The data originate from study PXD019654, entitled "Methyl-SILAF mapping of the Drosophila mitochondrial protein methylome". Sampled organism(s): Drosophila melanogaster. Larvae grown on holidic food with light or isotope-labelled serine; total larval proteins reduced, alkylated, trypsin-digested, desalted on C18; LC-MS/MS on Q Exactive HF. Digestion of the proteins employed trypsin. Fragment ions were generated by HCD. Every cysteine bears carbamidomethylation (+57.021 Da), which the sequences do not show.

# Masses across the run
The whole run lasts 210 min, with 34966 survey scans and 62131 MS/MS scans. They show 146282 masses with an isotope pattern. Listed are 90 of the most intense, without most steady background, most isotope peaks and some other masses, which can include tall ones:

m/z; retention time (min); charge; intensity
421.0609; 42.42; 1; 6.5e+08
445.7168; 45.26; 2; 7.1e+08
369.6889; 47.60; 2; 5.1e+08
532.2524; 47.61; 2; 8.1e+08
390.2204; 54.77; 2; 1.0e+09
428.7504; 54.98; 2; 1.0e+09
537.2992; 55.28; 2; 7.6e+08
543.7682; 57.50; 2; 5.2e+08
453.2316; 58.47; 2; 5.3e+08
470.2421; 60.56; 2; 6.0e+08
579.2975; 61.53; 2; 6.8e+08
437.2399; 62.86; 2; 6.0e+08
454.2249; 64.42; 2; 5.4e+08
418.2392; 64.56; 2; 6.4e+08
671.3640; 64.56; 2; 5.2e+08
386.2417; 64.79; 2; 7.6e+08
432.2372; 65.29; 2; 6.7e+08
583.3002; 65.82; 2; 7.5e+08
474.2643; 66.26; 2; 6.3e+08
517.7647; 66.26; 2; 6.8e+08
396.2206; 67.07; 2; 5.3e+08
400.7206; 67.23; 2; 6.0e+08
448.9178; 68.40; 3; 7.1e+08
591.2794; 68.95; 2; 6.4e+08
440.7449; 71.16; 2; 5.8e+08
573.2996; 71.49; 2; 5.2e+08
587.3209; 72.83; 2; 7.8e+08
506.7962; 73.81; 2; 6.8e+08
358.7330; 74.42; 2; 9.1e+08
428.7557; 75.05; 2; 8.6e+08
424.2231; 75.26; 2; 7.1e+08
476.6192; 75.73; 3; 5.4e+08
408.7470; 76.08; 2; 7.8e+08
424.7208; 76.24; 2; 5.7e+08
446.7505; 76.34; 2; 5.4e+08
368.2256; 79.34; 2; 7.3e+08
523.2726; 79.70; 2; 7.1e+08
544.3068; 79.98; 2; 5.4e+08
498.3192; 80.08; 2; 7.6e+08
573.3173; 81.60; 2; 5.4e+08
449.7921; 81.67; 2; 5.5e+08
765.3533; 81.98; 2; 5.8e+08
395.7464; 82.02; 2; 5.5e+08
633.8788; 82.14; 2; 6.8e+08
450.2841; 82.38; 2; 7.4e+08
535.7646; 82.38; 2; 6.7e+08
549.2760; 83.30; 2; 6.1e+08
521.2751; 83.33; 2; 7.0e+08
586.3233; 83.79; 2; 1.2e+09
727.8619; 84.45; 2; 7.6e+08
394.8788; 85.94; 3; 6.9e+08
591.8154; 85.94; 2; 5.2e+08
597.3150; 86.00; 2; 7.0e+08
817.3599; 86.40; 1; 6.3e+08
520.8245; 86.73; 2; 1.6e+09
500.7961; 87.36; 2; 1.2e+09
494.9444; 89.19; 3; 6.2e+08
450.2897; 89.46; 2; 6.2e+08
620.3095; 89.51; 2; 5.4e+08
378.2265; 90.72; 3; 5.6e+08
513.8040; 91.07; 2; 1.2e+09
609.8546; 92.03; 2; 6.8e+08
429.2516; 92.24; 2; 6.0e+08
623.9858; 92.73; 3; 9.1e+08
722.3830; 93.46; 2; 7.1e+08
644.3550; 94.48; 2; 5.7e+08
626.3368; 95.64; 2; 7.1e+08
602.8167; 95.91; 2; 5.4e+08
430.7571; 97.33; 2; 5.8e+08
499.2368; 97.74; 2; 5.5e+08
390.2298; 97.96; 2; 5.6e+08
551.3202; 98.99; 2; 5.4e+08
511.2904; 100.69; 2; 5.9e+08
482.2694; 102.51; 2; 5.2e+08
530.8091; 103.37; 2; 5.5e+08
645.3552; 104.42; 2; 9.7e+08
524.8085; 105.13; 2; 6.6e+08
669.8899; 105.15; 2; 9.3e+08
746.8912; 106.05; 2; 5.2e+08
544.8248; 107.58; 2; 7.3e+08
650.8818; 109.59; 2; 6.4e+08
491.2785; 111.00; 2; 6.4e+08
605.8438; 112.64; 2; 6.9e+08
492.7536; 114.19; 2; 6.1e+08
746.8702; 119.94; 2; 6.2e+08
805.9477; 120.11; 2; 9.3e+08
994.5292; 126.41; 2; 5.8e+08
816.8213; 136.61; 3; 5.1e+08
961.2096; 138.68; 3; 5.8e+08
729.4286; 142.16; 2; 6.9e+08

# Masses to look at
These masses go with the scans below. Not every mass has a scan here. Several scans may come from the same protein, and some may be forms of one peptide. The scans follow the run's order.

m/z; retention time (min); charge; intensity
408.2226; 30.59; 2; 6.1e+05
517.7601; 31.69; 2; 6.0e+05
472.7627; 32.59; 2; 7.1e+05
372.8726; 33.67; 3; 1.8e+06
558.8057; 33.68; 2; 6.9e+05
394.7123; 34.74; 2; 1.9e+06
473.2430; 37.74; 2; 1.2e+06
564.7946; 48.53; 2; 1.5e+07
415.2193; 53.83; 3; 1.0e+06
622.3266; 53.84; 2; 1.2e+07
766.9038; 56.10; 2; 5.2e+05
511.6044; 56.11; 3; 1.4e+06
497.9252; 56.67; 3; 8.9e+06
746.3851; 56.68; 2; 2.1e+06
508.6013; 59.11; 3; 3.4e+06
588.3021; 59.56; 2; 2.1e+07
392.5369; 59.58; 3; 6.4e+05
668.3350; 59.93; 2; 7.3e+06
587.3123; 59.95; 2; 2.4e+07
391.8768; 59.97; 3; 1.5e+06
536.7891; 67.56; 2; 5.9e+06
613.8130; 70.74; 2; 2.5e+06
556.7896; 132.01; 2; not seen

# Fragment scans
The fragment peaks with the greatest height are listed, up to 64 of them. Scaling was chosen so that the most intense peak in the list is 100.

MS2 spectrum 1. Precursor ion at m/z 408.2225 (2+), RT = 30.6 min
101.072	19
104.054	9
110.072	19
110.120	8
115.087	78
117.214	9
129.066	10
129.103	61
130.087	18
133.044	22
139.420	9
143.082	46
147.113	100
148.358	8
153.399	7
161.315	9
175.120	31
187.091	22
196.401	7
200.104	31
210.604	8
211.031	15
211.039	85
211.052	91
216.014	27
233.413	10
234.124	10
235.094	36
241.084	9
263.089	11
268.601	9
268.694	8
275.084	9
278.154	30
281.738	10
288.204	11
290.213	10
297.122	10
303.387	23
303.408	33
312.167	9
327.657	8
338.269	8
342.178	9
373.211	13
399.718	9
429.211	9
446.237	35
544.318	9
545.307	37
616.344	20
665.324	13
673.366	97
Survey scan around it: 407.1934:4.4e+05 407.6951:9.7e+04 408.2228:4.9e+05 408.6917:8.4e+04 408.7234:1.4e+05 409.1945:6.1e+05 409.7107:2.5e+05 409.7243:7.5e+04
Top candidate: AAGAVNQGK
Confidence: near certain
Protein: GH20817p (Dmel\CG1648, Q7K2P3)
Ion assignments: [(147.113, "y1"), (446.237, "y4"), (545.307, "y5"), (616.344, "y6"), (673.366, "y7"), (143.082, "b2"), (200.104, "b3"), (129.103, "y1-H2O"), (130.087, "y1-NH3"), (429.211, "y4-NH3"), (115.087, "a2"), (342.178, "VNQ internal"), (101.072, "Imm-Q")]

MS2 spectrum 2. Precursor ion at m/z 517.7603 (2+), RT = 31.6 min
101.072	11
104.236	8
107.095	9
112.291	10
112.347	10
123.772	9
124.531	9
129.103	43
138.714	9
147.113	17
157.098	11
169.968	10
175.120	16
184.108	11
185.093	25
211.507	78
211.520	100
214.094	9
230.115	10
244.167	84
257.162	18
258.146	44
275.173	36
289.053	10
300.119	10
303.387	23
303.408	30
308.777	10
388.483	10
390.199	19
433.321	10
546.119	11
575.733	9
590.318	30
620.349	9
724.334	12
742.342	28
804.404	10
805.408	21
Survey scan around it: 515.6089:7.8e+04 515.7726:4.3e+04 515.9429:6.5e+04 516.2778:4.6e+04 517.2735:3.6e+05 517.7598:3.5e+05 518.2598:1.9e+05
Top candidate: QTSQTVDQK
Confidence: near certain
Protein: GH20817p (Dmel\CG1648, Q7K2P3)
Ion assignments: [(147.113, "y1"), (275.173, "y2"), (390.199, "y3"), (590.318, "y5"), (805.408, "y7"), (230.115, "b2"), (129.103, "y1-H2O"), (257.162, "y2-H2O"), (258.146, "y2-NH3"), (300.119, "b3-NH3"), (742.342, "b7-H2O"), (101.072, "a1")]

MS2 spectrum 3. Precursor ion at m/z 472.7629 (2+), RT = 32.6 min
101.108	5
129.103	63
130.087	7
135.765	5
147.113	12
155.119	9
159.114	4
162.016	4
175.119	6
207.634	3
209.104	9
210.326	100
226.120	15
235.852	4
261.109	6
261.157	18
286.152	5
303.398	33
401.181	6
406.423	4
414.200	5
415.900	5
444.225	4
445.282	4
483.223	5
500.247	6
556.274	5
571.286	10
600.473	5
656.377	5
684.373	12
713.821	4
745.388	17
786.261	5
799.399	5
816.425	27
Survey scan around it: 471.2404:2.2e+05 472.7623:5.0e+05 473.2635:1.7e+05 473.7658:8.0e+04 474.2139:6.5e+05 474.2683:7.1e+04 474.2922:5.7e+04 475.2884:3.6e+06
Top candidate: KAANDAINK
Confidence: near certain
Protein: GH20817p (Dmel\CG1648, Q7K2P3)
Ion assignments: [(147.113, "y1"), (261.157, "y2"), (445.282, "y4"), (745.388, "y7"), (816.425, "y8"), (500.247, "b5"), (571.286, "b6"), (684.373, "b7"), (129.103, "y1-H2O"), (130.087, "y1-NH3"), (799.399, "y8-NH3"), (483.223, "b5-NH3"), (101.108, "a1"), (656.377, "a7"), (414.200, "NDAI internal")]

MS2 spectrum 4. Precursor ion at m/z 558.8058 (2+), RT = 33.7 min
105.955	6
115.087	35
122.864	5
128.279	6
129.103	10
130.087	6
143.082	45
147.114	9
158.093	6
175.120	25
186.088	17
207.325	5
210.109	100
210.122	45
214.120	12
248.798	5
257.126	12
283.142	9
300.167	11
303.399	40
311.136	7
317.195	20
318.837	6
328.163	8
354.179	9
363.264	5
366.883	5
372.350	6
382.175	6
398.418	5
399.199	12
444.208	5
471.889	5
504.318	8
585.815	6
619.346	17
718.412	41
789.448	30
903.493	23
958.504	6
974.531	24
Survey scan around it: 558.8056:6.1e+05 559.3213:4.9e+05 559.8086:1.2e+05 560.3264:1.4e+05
Top candidate: AAANAVDQTKK
Confidence: near certain
Protein: GH20817p (Dmel\CG1648, Q7K2P3)
Ion assignments: [(147.114, "y1"), (504.318, "y4"), (619.346, "y5"), (718.412, "y6"), (789.448, "y7"), (903.493, "y8"), (974.531, "y9"), (143.082, "b2"), (214.120, "b3"), (328.163, "b4"), (399.199, "b5"), (129.103, "y1-H2O"), (130.087, "y1-NH3"), (311.136, "b4-NH3"), (382.175, "b5-NH3"), (115.087, "a2"), (300.167, "a4"), (158.093, "AN-CO internal"), (186.088, "AN internal"), (257.126, "AAN internal"), (444.208, "VDQT internal")]

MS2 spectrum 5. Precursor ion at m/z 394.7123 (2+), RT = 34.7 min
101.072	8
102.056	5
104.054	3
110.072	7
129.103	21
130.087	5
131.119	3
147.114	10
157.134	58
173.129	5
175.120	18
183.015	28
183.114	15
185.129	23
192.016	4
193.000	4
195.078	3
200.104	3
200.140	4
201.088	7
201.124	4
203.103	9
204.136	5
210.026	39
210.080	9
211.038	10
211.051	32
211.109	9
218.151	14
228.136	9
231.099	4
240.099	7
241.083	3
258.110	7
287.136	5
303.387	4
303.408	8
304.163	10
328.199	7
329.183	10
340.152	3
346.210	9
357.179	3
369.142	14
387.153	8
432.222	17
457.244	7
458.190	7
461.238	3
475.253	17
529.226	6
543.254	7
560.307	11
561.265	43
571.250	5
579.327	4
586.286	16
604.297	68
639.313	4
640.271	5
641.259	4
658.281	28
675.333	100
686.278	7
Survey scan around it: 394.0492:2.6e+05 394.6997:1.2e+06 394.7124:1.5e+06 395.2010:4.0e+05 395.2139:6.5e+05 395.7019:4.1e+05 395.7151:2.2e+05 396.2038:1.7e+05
Top candidate: LAEEQAK
Confidence: near certain
Protein: GH20817p (Dmel\CG1648, Q7K2P3)
Ion assignments: [(147.114, "y1"), (218.151, "y2"), (346.210, "y3"), (475.253, "y4"), (604.297, "y5"), (675.333, "y6"), (185.129, "b2"), (129.103, "y1-H2O"), (130.087, "y1-NH3"), (200.140, "y2-H2O"), (201.124, "y2-NH3"), (328.199, "y3-H2O"), (329.183, "y3-NH3"), (457.244, "y4-H2O"), (586.286, "y5-H2O"), (157.134, "a2"), (200.104, "QA internal"), (201.088, "AE internal"), (240.099, "EQ-H2O internal"), (258.110, "EQ internal"), (369.142, "EEQ-H2O internal"), (387.153, "EEQ internal"), (458.190, "AEEQ internal"), (101.072, "Imm-Q"), (102.056, "Imm-E")]

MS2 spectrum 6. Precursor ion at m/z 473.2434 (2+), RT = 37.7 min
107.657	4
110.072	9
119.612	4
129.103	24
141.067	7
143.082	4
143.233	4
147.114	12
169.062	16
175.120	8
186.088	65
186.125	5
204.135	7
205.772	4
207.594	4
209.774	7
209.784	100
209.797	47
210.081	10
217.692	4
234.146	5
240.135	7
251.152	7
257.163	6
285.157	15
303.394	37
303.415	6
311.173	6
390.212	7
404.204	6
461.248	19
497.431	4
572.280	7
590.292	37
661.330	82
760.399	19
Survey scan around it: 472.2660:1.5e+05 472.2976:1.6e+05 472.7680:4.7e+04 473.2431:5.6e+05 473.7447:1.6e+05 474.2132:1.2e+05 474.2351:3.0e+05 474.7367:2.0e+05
Top candidate: ANVAEASQR
Confidence: near certain
Protein: GH20817p (Dmel\CG1648, Q7K2P3)
Ion assignments: [(175.120, "y1"), (390.212, "y3"), (461.248, "y4"), (590.292, "y5"), (661.330, "y6"), (760.399, "y7"), (186.088, "b2"), (285.157, "b3"), (572.280, "y5-H2O"), (169.062, "b2-NH3"), (257.163, "a3")]

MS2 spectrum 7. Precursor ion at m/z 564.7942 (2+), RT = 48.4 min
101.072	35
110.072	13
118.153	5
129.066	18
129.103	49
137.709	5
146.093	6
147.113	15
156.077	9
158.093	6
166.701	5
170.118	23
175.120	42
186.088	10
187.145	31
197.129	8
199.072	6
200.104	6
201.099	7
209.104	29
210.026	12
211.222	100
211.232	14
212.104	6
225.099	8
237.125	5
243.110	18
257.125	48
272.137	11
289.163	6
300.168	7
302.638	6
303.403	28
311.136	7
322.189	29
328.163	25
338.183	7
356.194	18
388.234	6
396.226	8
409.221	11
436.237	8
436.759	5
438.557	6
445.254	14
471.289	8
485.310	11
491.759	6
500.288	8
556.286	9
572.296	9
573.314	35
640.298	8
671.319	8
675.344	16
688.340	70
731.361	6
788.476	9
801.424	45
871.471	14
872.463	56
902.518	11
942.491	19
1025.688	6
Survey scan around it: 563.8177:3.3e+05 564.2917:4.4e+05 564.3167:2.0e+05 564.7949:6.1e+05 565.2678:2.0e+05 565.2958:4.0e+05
Top candidate: AGQAIDQGVNR
Confidence: near certain
Protein: GH20817p (Dmel\CG1648, Q7K2P3)
Ion assignments: [(175.120, "y1"), (289.163, "y2"), (388.234, "y3"), (445.254, "y4"), (573.314, "y5"), (688.340, "y6"), (801.424, "y7"), (872.463, "y8"), (129.066, "b2"), (257.125, "b3"), (328.163, "b4"), (158.093, "y1-NH3"), (272.137, "y2-NH3"), (671.319, "y6-NH3"), (491.759, "y9-H2O^2+"), (311.136, "b4-NH3"), (101.072, "a2"), (300.168, "a4"), (556.286, "parent-NH3^2+"), (186.088, "GQ internal"), (200.104, "QA internal")]

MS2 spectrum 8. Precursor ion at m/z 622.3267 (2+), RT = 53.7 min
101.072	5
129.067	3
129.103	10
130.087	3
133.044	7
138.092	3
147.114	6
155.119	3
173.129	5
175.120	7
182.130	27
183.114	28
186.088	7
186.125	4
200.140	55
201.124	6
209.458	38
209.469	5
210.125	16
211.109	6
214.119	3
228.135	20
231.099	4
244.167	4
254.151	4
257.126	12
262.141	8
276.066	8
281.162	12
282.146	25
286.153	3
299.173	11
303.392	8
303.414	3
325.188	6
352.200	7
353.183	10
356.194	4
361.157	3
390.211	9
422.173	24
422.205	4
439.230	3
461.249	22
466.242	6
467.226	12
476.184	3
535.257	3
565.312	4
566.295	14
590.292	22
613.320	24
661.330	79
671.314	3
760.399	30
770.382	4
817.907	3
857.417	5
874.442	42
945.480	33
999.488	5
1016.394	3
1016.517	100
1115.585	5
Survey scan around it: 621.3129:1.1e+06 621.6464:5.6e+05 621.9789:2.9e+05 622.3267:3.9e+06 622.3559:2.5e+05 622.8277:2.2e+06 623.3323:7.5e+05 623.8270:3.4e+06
Against scan 6, the neutral mass is about 298.17 Da heavier. The peaks in common include that scan's y1, y3, y4, y5, y6 and y7.
Top candidate: QVAANVAEASQR
Confidence: near certain
Protein: GH20817p (Dmel\CG1648, Q7K2P3)
Ion assignments: [(175.120, "y1"), (390.211, "y3"), (461.249, "y4"), (590.292, "y5"), (661.330, "y6"), (760.399, "y7"), (874.442, "y8"), (945.480, "y9"), (1016.517, "y10"), (1115.585, "y11"), (228.135, "b2"), (299.173, "b3"), (286.153, "y2-NH3"), (857.417, "y8-NH3"), (999.488, "y10-NH3"), (210.125, "b2-H2O"), (211.109, "b2-NH3"), (281.162, "b3-H2O"), (282.146, "b3-NH3"), (352.200, "b4-H2O"), (353.183, "b4-NH3"), (466.242, "b5-H2O"), (467.226, "b5-NH3"), (565.312, "b6-H2O"), (566.295, "b6-NH3"), (101.072, "a1"), (200.140, "a2"), (613.320, "parent-H2O^2+"), (186.088, "AN internal"), (186.125, "NV-CO internal"), (214.119, "NV internal"), (257.126, "AAN internal"), (356.194, "VAAN internal")]

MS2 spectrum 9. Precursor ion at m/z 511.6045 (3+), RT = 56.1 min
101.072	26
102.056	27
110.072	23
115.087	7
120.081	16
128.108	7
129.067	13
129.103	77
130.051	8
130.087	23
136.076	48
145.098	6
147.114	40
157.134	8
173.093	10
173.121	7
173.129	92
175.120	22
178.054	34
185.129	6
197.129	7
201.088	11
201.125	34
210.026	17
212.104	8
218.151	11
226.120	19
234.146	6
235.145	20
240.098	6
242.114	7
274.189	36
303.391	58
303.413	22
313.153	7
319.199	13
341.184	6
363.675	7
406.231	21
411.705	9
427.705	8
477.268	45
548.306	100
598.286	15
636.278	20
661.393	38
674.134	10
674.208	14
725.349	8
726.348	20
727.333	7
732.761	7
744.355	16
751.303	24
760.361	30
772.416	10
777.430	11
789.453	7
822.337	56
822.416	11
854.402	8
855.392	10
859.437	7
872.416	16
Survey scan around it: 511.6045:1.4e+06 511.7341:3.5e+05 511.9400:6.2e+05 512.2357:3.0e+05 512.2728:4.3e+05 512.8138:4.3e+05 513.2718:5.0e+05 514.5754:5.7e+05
Top candidate: QTKGEAEQLAASTAK
Confidence: near certain
Protein: GH20817p (Dmel\CG1648, Q7K2P3)
Ion assignments: [(147.114, "y1"), (218.151, "y2"), (319.199, "y3"), (406.231, "y4"), (477.268, "y5"), (548.306, "y6"), (661.393, "y7"), (789.453, "y8"), (744.355, "b7"), (872.416, "b8"), (129.103, "y1-H2O"), (130.087, "y1-NH3"), (201.125, "y2-NH3"), (772.416, "y8-NH3"), (212.104, "b2-H2O"), (341.184, "b3-NH3"), (598.286, "b6-NH3"), (726.348, "b7-H2O"), (727.333, "b7-NH3"), (363.675, "b7-H2O^2+"), (854.402, "b8-H2O"), (855.392, "b8-NH3"), (427.705, "b8-H2O^2+"), (101.072, "a1"), (102.056, "Imm-E")]

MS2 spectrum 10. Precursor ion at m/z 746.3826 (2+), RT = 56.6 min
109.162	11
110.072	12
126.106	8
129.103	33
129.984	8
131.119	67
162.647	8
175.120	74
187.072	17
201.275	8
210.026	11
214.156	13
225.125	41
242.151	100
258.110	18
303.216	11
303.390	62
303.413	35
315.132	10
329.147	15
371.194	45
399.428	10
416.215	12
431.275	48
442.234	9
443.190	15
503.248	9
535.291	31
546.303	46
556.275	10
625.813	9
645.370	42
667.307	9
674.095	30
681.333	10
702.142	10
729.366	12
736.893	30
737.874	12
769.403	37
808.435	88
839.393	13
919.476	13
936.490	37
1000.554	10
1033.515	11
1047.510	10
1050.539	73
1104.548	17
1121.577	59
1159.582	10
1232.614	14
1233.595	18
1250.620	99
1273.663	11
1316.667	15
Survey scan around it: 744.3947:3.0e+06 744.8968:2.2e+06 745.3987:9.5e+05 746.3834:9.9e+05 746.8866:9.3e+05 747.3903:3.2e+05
Top candidate: LQEANQYVDQKR
Confidence: near certain
Protein: GH20817p (Dmel\CG1648, Q7K2P3)
Ion assignments: [(175.120, "y1"), (303.216, "y2"), (431.275, "y3"), (546.303, "y4"), (645.370, "y5"), (808.435, "y6"), (936.490, "y7"), (1050.539, "y8"), (1121.577, "y9"), (1250.620, "y10"), (625.813, "y10^2+"), (242.151, "b2"), (371.194, "b3"), (442.234, "b4"), (556.275, "b5"), (919.476, "y7-NH3"), (1033.515, "y8-NH3"), (1104.548, "y9-NH3"), (1232.614, "y10-H2O"), (1233.595, "y10-NH3"), (681.333, "y11-NH3^2+"), (225.125, "b2-NH3"), (667.307, "b6-NH3"), (214.156, "a2"), (737.874, "parent-NH3^2+"), (258.110, "QE internal"), (315.132, "EAN internal"), (329.147, "QEA internal"), (443.190, "QEAN internal")]

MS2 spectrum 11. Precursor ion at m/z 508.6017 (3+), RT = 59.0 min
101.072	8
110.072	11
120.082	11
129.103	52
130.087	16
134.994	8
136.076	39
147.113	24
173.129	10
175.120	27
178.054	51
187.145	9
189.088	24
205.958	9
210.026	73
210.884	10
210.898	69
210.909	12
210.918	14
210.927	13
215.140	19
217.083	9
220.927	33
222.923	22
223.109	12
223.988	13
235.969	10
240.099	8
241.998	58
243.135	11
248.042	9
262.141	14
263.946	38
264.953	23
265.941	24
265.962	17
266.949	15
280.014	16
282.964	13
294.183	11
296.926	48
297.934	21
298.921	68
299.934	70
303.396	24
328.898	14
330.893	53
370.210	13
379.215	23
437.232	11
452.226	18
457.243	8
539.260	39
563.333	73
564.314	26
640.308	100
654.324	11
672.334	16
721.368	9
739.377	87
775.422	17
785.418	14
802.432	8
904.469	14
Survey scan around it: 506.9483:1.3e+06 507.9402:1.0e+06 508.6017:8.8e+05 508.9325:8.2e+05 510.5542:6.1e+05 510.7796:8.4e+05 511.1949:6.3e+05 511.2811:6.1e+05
Top candidate: unknown

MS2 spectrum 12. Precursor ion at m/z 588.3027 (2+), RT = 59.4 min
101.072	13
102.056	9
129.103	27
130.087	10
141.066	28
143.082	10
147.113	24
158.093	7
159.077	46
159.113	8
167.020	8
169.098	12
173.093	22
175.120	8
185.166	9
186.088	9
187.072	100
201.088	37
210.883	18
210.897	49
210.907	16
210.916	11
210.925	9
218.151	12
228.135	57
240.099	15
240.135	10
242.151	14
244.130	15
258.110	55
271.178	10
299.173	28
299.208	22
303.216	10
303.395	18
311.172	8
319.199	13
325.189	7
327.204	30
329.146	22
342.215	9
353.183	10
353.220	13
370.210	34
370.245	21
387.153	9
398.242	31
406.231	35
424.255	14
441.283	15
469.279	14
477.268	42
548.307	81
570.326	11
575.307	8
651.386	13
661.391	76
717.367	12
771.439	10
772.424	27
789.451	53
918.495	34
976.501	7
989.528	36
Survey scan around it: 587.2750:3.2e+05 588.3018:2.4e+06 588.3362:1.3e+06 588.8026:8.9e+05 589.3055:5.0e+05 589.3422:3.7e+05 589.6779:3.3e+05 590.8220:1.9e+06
Compared with scan 9, the neutral mass is about 357.20 Da lighter. Recurring here: that scan's y1, y2, y3, y4, y5, y6, y7 and y8. Shifted by that mass: scan 9's b7 to 387.153 (b4 here).
Top candidate: GEAEQLAASTAK
Confidence: near certain
Protein: GH20817p (Dmel\CG1648, Q7K2P3)
Ion assignments: [(147.113, "y1"), (218.151, "y2"), (319.199, "y3"), (406.231, "y4"), (477.268, "y5"), (548.307, "y6"), (661.391, "y7"), (789.451, "y8"), (918.495, "y9"), (989.528, "y10"), (187.072, "b2"), (258.110, "b3"), (387.153, "b4"), (129.103, "y1-H2O"), (130.087, "y1-NH3"), (771.439, "y8-H2O"), (772.424, "y8-NH3"), (240.099, "b3-H2O"), (159.077, "a2"), (143.082, "AA internal"), (173.093, "TA internal"), (201.088, "EA internal"), (242.151, "QL internal"), (329.146, "AEQ internal"), (101.072, "Imm-Q"), (102.056, "Imm-E")]

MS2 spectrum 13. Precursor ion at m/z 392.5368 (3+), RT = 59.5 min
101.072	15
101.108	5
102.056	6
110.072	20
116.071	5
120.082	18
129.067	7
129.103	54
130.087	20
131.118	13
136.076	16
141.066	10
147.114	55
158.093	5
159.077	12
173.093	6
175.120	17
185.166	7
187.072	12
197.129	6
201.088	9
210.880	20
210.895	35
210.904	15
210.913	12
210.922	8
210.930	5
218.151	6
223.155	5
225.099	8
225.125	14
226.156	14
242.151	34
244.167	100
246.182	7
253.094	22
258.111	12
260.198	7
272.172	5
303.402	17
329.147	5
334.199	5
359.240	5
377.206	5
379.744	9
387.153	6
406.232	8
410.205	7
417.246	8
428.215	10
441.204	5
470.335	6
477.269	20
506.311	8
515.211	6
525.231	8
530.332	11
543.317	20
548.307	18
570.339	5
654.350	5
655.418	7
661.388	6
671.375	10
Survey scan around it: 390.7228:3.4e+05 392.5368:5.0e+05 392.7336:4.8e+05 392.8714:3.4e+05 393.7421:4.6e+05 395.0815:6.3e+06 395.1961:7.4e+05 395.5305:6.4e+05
Same neutral mass as scan 12, in a different charge state and at about the same time. The peaks in common include that scan's b3, b4, y1, y2, y4, y5, y6 and y7.
Top candidate: GEAEQLAASTAK
Confidence: near certain
Protein: GH20817p (Dmel\CG1648, Q7K2P3)
Ion assignments: [(147.114, "y1"), (218.151, "y2"), (406.232, "y4"), (477.269, "y5"), (548.307, "y6"), (661.388, "y7"), (187.072, "b2"), (258.111, "b3"), (387.153, "b4"), (515.211, "b5"), (129.103, "y1-H2O"), (130.087, "y1-NH3"), (159.077, "a2"), (329.147, "AEQ internal"), (101.072, "Imm-Q"), (101.108, "Imm-K"), (102.056, "Imm-E")]

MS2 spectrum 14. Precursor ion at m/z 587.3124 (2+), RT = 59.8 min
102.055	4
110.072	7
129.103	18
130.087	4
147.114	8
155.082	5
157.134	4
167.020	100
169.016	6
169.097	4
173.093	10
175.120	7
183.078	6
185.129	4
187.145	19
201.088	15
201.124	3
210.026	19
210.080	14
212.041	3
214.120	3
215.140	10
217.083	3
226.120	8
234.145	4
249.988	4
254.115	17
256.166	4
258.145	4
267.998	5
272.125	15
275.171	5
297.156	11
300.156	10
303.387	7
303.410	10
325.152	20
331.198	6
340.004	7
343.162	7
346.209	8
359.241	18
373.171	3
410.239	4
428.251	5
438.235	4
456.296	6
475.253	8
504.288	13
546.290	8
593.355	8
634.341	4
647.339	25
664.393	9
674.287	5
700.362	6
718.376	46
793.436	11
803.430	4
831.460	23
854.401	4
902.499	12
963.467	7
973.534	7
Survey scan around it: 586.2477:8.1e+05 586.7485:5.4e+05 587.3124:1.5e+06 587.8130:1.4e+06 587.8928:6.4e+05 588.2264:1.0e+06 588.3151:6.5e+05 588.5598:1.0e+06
Top candidate: EAAALATAEAQK
Confidence: near certain
Protein: GH20817p (Dmel\CG1648, Q7K2P3)
Ion assignments: [(147.114, "y1"), (275.171, "y2"), (346.209, "y3"), (475.253, "y4"), (546.290, "y5"), (647.339, "y6"), (718.376, "y7"), (831.460, "y8"), (902.499, "y9"), (973.534, "y10"), (201.088, "b2"), (272.125, "b3"), (343.162, "b4"), (129.103, "y1-H2O"), (130.087, "y1-NH3"), (258.145, "y2-NH3"), (700.362, "y7-H2O"), (183.078, "b2-H2O"), (254.115, "b3-H2O"), (325.152, "b4-H2O"), (438.235, "b5-H2O"), (102.055, "a1"), (173.093, "a2"), (214.120, "AAA internal"), (256.166, "AAL internal"), (373.171, "ATAE internal")]

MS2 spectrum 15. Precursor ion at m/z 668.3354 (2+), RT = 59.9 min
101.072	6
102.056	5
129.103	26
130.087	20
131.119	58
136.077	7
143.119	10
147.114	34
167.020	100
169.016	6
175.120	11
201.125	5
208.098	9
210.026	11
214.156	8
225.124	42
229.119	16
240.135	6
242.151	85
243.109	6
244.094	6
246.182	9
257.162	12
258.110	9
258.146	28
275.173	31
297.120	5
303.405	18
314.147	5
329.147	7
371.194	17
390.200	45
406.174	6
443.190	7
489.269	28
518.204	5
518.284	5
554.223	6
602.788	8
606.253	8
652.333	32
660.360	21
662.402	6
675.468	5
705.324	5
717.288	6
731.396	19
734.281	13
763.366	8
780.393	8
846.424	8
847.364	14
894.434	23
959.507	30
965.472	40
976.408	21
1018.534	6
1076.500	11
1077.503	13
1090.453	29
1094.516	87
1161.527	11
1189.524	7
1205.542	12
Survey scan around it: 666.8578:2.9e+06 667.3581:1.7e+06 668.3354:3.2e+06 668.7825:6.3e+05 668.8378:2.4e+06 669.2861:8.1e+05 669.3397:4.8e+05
Against scan 10, this peptide measures about 156.09 Da lighter. Shared peaks include scan 10's b2 and b3. Shifted by that mass: that scan's y3 to 275.173 (y2 here), y4 to 390.200 (y3 here), y5 to 489.269 (y4 here), y6 to 652.333 (y5 here), y7 to 780.393 (y6 here).
Top candidate: LQEANQYVDQK
Confidence: near certain
Protein: GH20817p (Dmel\CG1648, Q7K2P3)
Ion assignments: [(147.114, "y1"), (275.173, "y2"), (390.200, "y3"), (489.269, "y4"), (652.333, "y5"), (780.393, "y6"), (894.434, "y7"), (965.472, "y8"), (1094.516, "y9"), (242.151, "b2"), (371.194, "b3"), (129.103, "y1-H2O"), (130.087, "y1-NH3"), (257.162, "y2-H2O"), (258.146, "y2-NH3"), (763.366, "y6-NH3"), (1076.500, "y9-H2O"), (1205.542, "y10-NH3"), (602.788, "y10-H2O^2+"), (225.124, "b2-NH3"), (214.156, "a2"), (243.109, "NQ internal"), (244.094, "DQ internal"), (258.110, "QE internal"), (314.147, "ANQ internal"), (329.147, "QEA internal"), (406.174, "NQY internal"), (443.190, "QEAN internal"), (101.072, "Imm-Q"), (102.056, "Imm-E"), (136.077, "Imm-Y"), (1077.503, "y9-H2O isotope")]

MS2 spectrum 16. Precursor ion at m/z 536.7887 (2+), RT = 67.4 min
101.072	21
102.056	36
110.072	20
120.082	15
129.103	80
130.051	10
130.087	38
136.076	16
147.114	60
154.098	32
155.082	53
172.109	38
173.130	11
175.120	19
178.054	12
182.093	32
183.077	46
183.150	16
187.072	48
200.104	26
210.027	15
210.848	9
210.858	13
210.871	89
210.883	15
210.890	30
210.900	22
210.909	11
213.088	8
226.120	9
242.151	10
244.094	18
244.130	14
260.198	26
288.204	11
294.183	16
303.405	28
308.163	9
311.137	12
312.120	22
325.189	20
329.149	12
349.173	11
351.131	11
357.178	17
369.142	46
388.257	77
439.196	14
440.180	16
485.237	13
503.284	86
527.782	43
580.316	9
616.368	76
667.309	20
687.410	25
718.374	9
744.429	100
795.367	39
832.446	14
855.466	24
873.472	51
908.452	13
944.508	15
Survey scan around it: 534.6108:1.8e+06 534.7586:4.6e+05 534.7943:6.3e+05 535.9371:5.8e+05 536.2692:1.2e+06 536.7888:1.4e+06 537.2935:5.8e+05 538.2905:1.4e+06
Top candidate: QAEGAIDGALK
Confidence: near certain
Protein: GH20817p (Dmel\CG1648, Q7K2P3)
Ion assignments: [(147.114, "y1"), (260.198, "y2"), (388.257, "y4"), (503.284, "y5"), (616.368, "y6"), (687.410, "y7"), (744.429, "y8"), (873.472, "y9"), (944.508, "y10"), (200.104, "b2"), (329.149, "b3"), (129.103, "y1-H2O"), (130.087, "y1-NH3"), (855.466, "y9-H2O"), (182.093, "b2-H2O"), (183.077, "b2-NH3"), (311.137, "b3-H2O"), (312.120, "b3-NH3"), (369.142, "b4-NH3"), (439.196, "b5-H2O"), (440.180, "b5-NH3"), (667.309, "b7-H2O"), (795.367, "b9-H2O"), (908.452, "b10-H2O"), (101.072, "a1"), (172.109, "a2"), (527.782, "parent-H2O^2+"), (187.072, "EG internal"), (242.151, "GAI internal"), (244.094, "DGA internal"), (357.178, "GAID internal"), (102.056, "Imm-E")]

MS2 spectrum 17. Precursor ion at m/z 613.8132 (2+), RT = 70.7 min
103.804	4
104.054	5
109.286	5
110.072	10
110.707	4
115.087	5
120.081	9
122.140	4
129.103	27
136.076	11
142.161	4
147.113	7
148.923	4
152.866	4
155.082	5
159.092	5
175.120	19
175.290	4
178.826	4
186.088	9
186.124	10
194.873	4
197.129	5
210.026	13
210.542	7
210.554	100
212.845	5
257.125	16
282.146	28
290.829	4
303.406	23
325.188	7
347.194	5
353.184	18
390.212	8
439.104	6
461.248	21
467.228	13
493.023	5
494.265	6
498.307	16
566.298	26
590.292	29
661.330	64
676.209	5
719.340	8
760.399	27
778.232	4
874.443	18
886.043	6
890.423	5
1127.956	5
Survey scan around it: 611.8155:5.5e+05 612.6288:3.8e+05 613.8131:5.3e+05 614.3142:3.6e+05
Against scan 8, this peptide measures about 17.03 Da lighter. The peaks in common include that scan's y1, y3, y4, y5, y6, y7 and y8. Shifted by that mass: that scan's b3 to 282.146.
Top candidate: [Gln->pyro-Glu]-QVAANVAEASQR
Confidence: near certain
Protein: GH20817p (Dmel\CG1648, Q7K2P3)
Ion assignments: [(175.120, "y1"), (390.212, "y3"), (461.248, "y4"), (590.292, "y5"), (661.330, "y6"), (760.399, "y7"), (874.443, "y8"), (282.146, "b3"), (353.184, "b4"), (467.228, "b5"), (566.298, "b6"), (325.188, "a4"), (186.088, "AN internal"), (257.125, "AAN internal")]

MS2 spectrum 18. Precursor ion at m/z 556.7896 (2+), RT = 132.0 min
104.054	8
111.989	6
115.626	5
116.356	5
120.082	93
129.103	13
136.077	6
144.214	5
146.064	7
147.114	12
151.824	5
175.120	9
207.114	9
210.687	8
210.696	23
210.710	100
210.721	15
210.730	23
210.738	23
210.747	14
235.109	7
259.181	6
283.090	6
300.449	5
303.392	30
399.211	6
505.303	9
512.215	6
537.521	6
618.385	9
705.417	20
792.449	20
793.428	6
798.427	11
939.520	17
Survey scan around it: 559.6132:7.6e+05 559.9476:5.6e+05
Top candidate: [Acetyl]-MFSSISASLK
Confidence: near certain
Protein: GH20817p (Dmel\CG1648, Q7K2P3)
Ion assignments: [(147.114, "y1"), (505.303, "y5"), (618.385, "y6"), (705.417, "y7"), (792.449, "y8"), (939.520, "y9"), (129.103, "y1-H2O"), (146.064, "a1"), (104.054, "Imm-M"), (120.082, "Imm-F")]

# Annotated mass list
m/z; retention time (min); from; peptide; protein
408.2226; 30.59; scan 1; AAGAVNQGK; GH20817p (Q7K2P3)
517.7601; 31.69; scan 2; QTSQTVDQK; GH20817p (Q7K2P3)
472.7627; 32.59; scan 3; KAANDAINK; GH20817p (Q7K2P3)
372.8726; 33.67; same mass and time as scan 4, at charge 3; AAANAVDQTKK; GH20817p (Q7K2P3)
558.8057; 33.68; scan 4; AAANAVDQTKK; GH20817p (Q7K2P3)
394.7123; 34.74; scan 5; LAEEQAK; GH20817p (Q7K2P3)
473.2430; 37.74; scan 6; ANVAEASQR; GH20817p (Q7K2P3)
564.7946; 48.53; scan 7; AGQAIDQGVNR; GH20817p (Q7K2P3)
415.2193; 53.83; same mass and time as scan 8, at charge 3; QVAANVAEASQR; GH20817p (Q7K2P3)
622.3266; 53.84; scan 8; QVAANVAEASQR; GH20817p (Q7K2P3)
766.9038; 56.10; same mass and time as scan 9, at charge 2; QTKGEAEQLAASTAK; GH20817p (Q7K2P3)
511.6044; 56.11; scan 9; QTKGEAEQLAASTAK; GH20817p (Q7K2P3)
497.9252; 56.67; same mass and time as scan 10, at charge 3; LQEANQYVDQKR; GH20817p (Q7K2P3)
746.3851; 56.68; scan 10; LQEANQYVDQKR; GH20817p (Q7K2P3)
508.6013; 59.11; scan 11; unknown; -
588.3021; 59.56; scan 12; GEAEQLAASTAK; GH20817p (Q7K2P3)
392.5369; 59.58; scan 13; GEAEQLAASTAK; GH20817p (Q7K2P3)
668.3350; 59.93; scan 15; LQEANQYVDQK; GH20817p (Q7K2P3)
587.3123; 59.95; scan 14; EAAALATAEAQK; GH20817p (Q7K2P3)
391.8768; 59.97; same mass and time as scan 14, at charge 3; EAAALATAEAQK; GH20817p (Q7K2P3)
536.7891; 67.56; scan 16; QAEGAIDGALK; GH20817p (Q7K2P3)
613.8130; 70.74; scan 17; [Gln->pyro-Glu]-QVAANVAEASQR; GH20817p (Q7K2P3)
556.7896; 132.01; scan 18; [Acetyl]-MFSSISASLK; GH20817p (Q7K2P3)

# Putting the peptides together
- Scans 1, 2, 3, 4, 5, 6, 7, 8, 9, 10, 12, 13, 14, 15, 16, 17 and 18: 15 peptides of GH20817p (Dmel\CG1648, Q7K2P3). These scans cover residues 1-10, 41-47, 55-101, 120-150 and 165-196 of its 230 residues.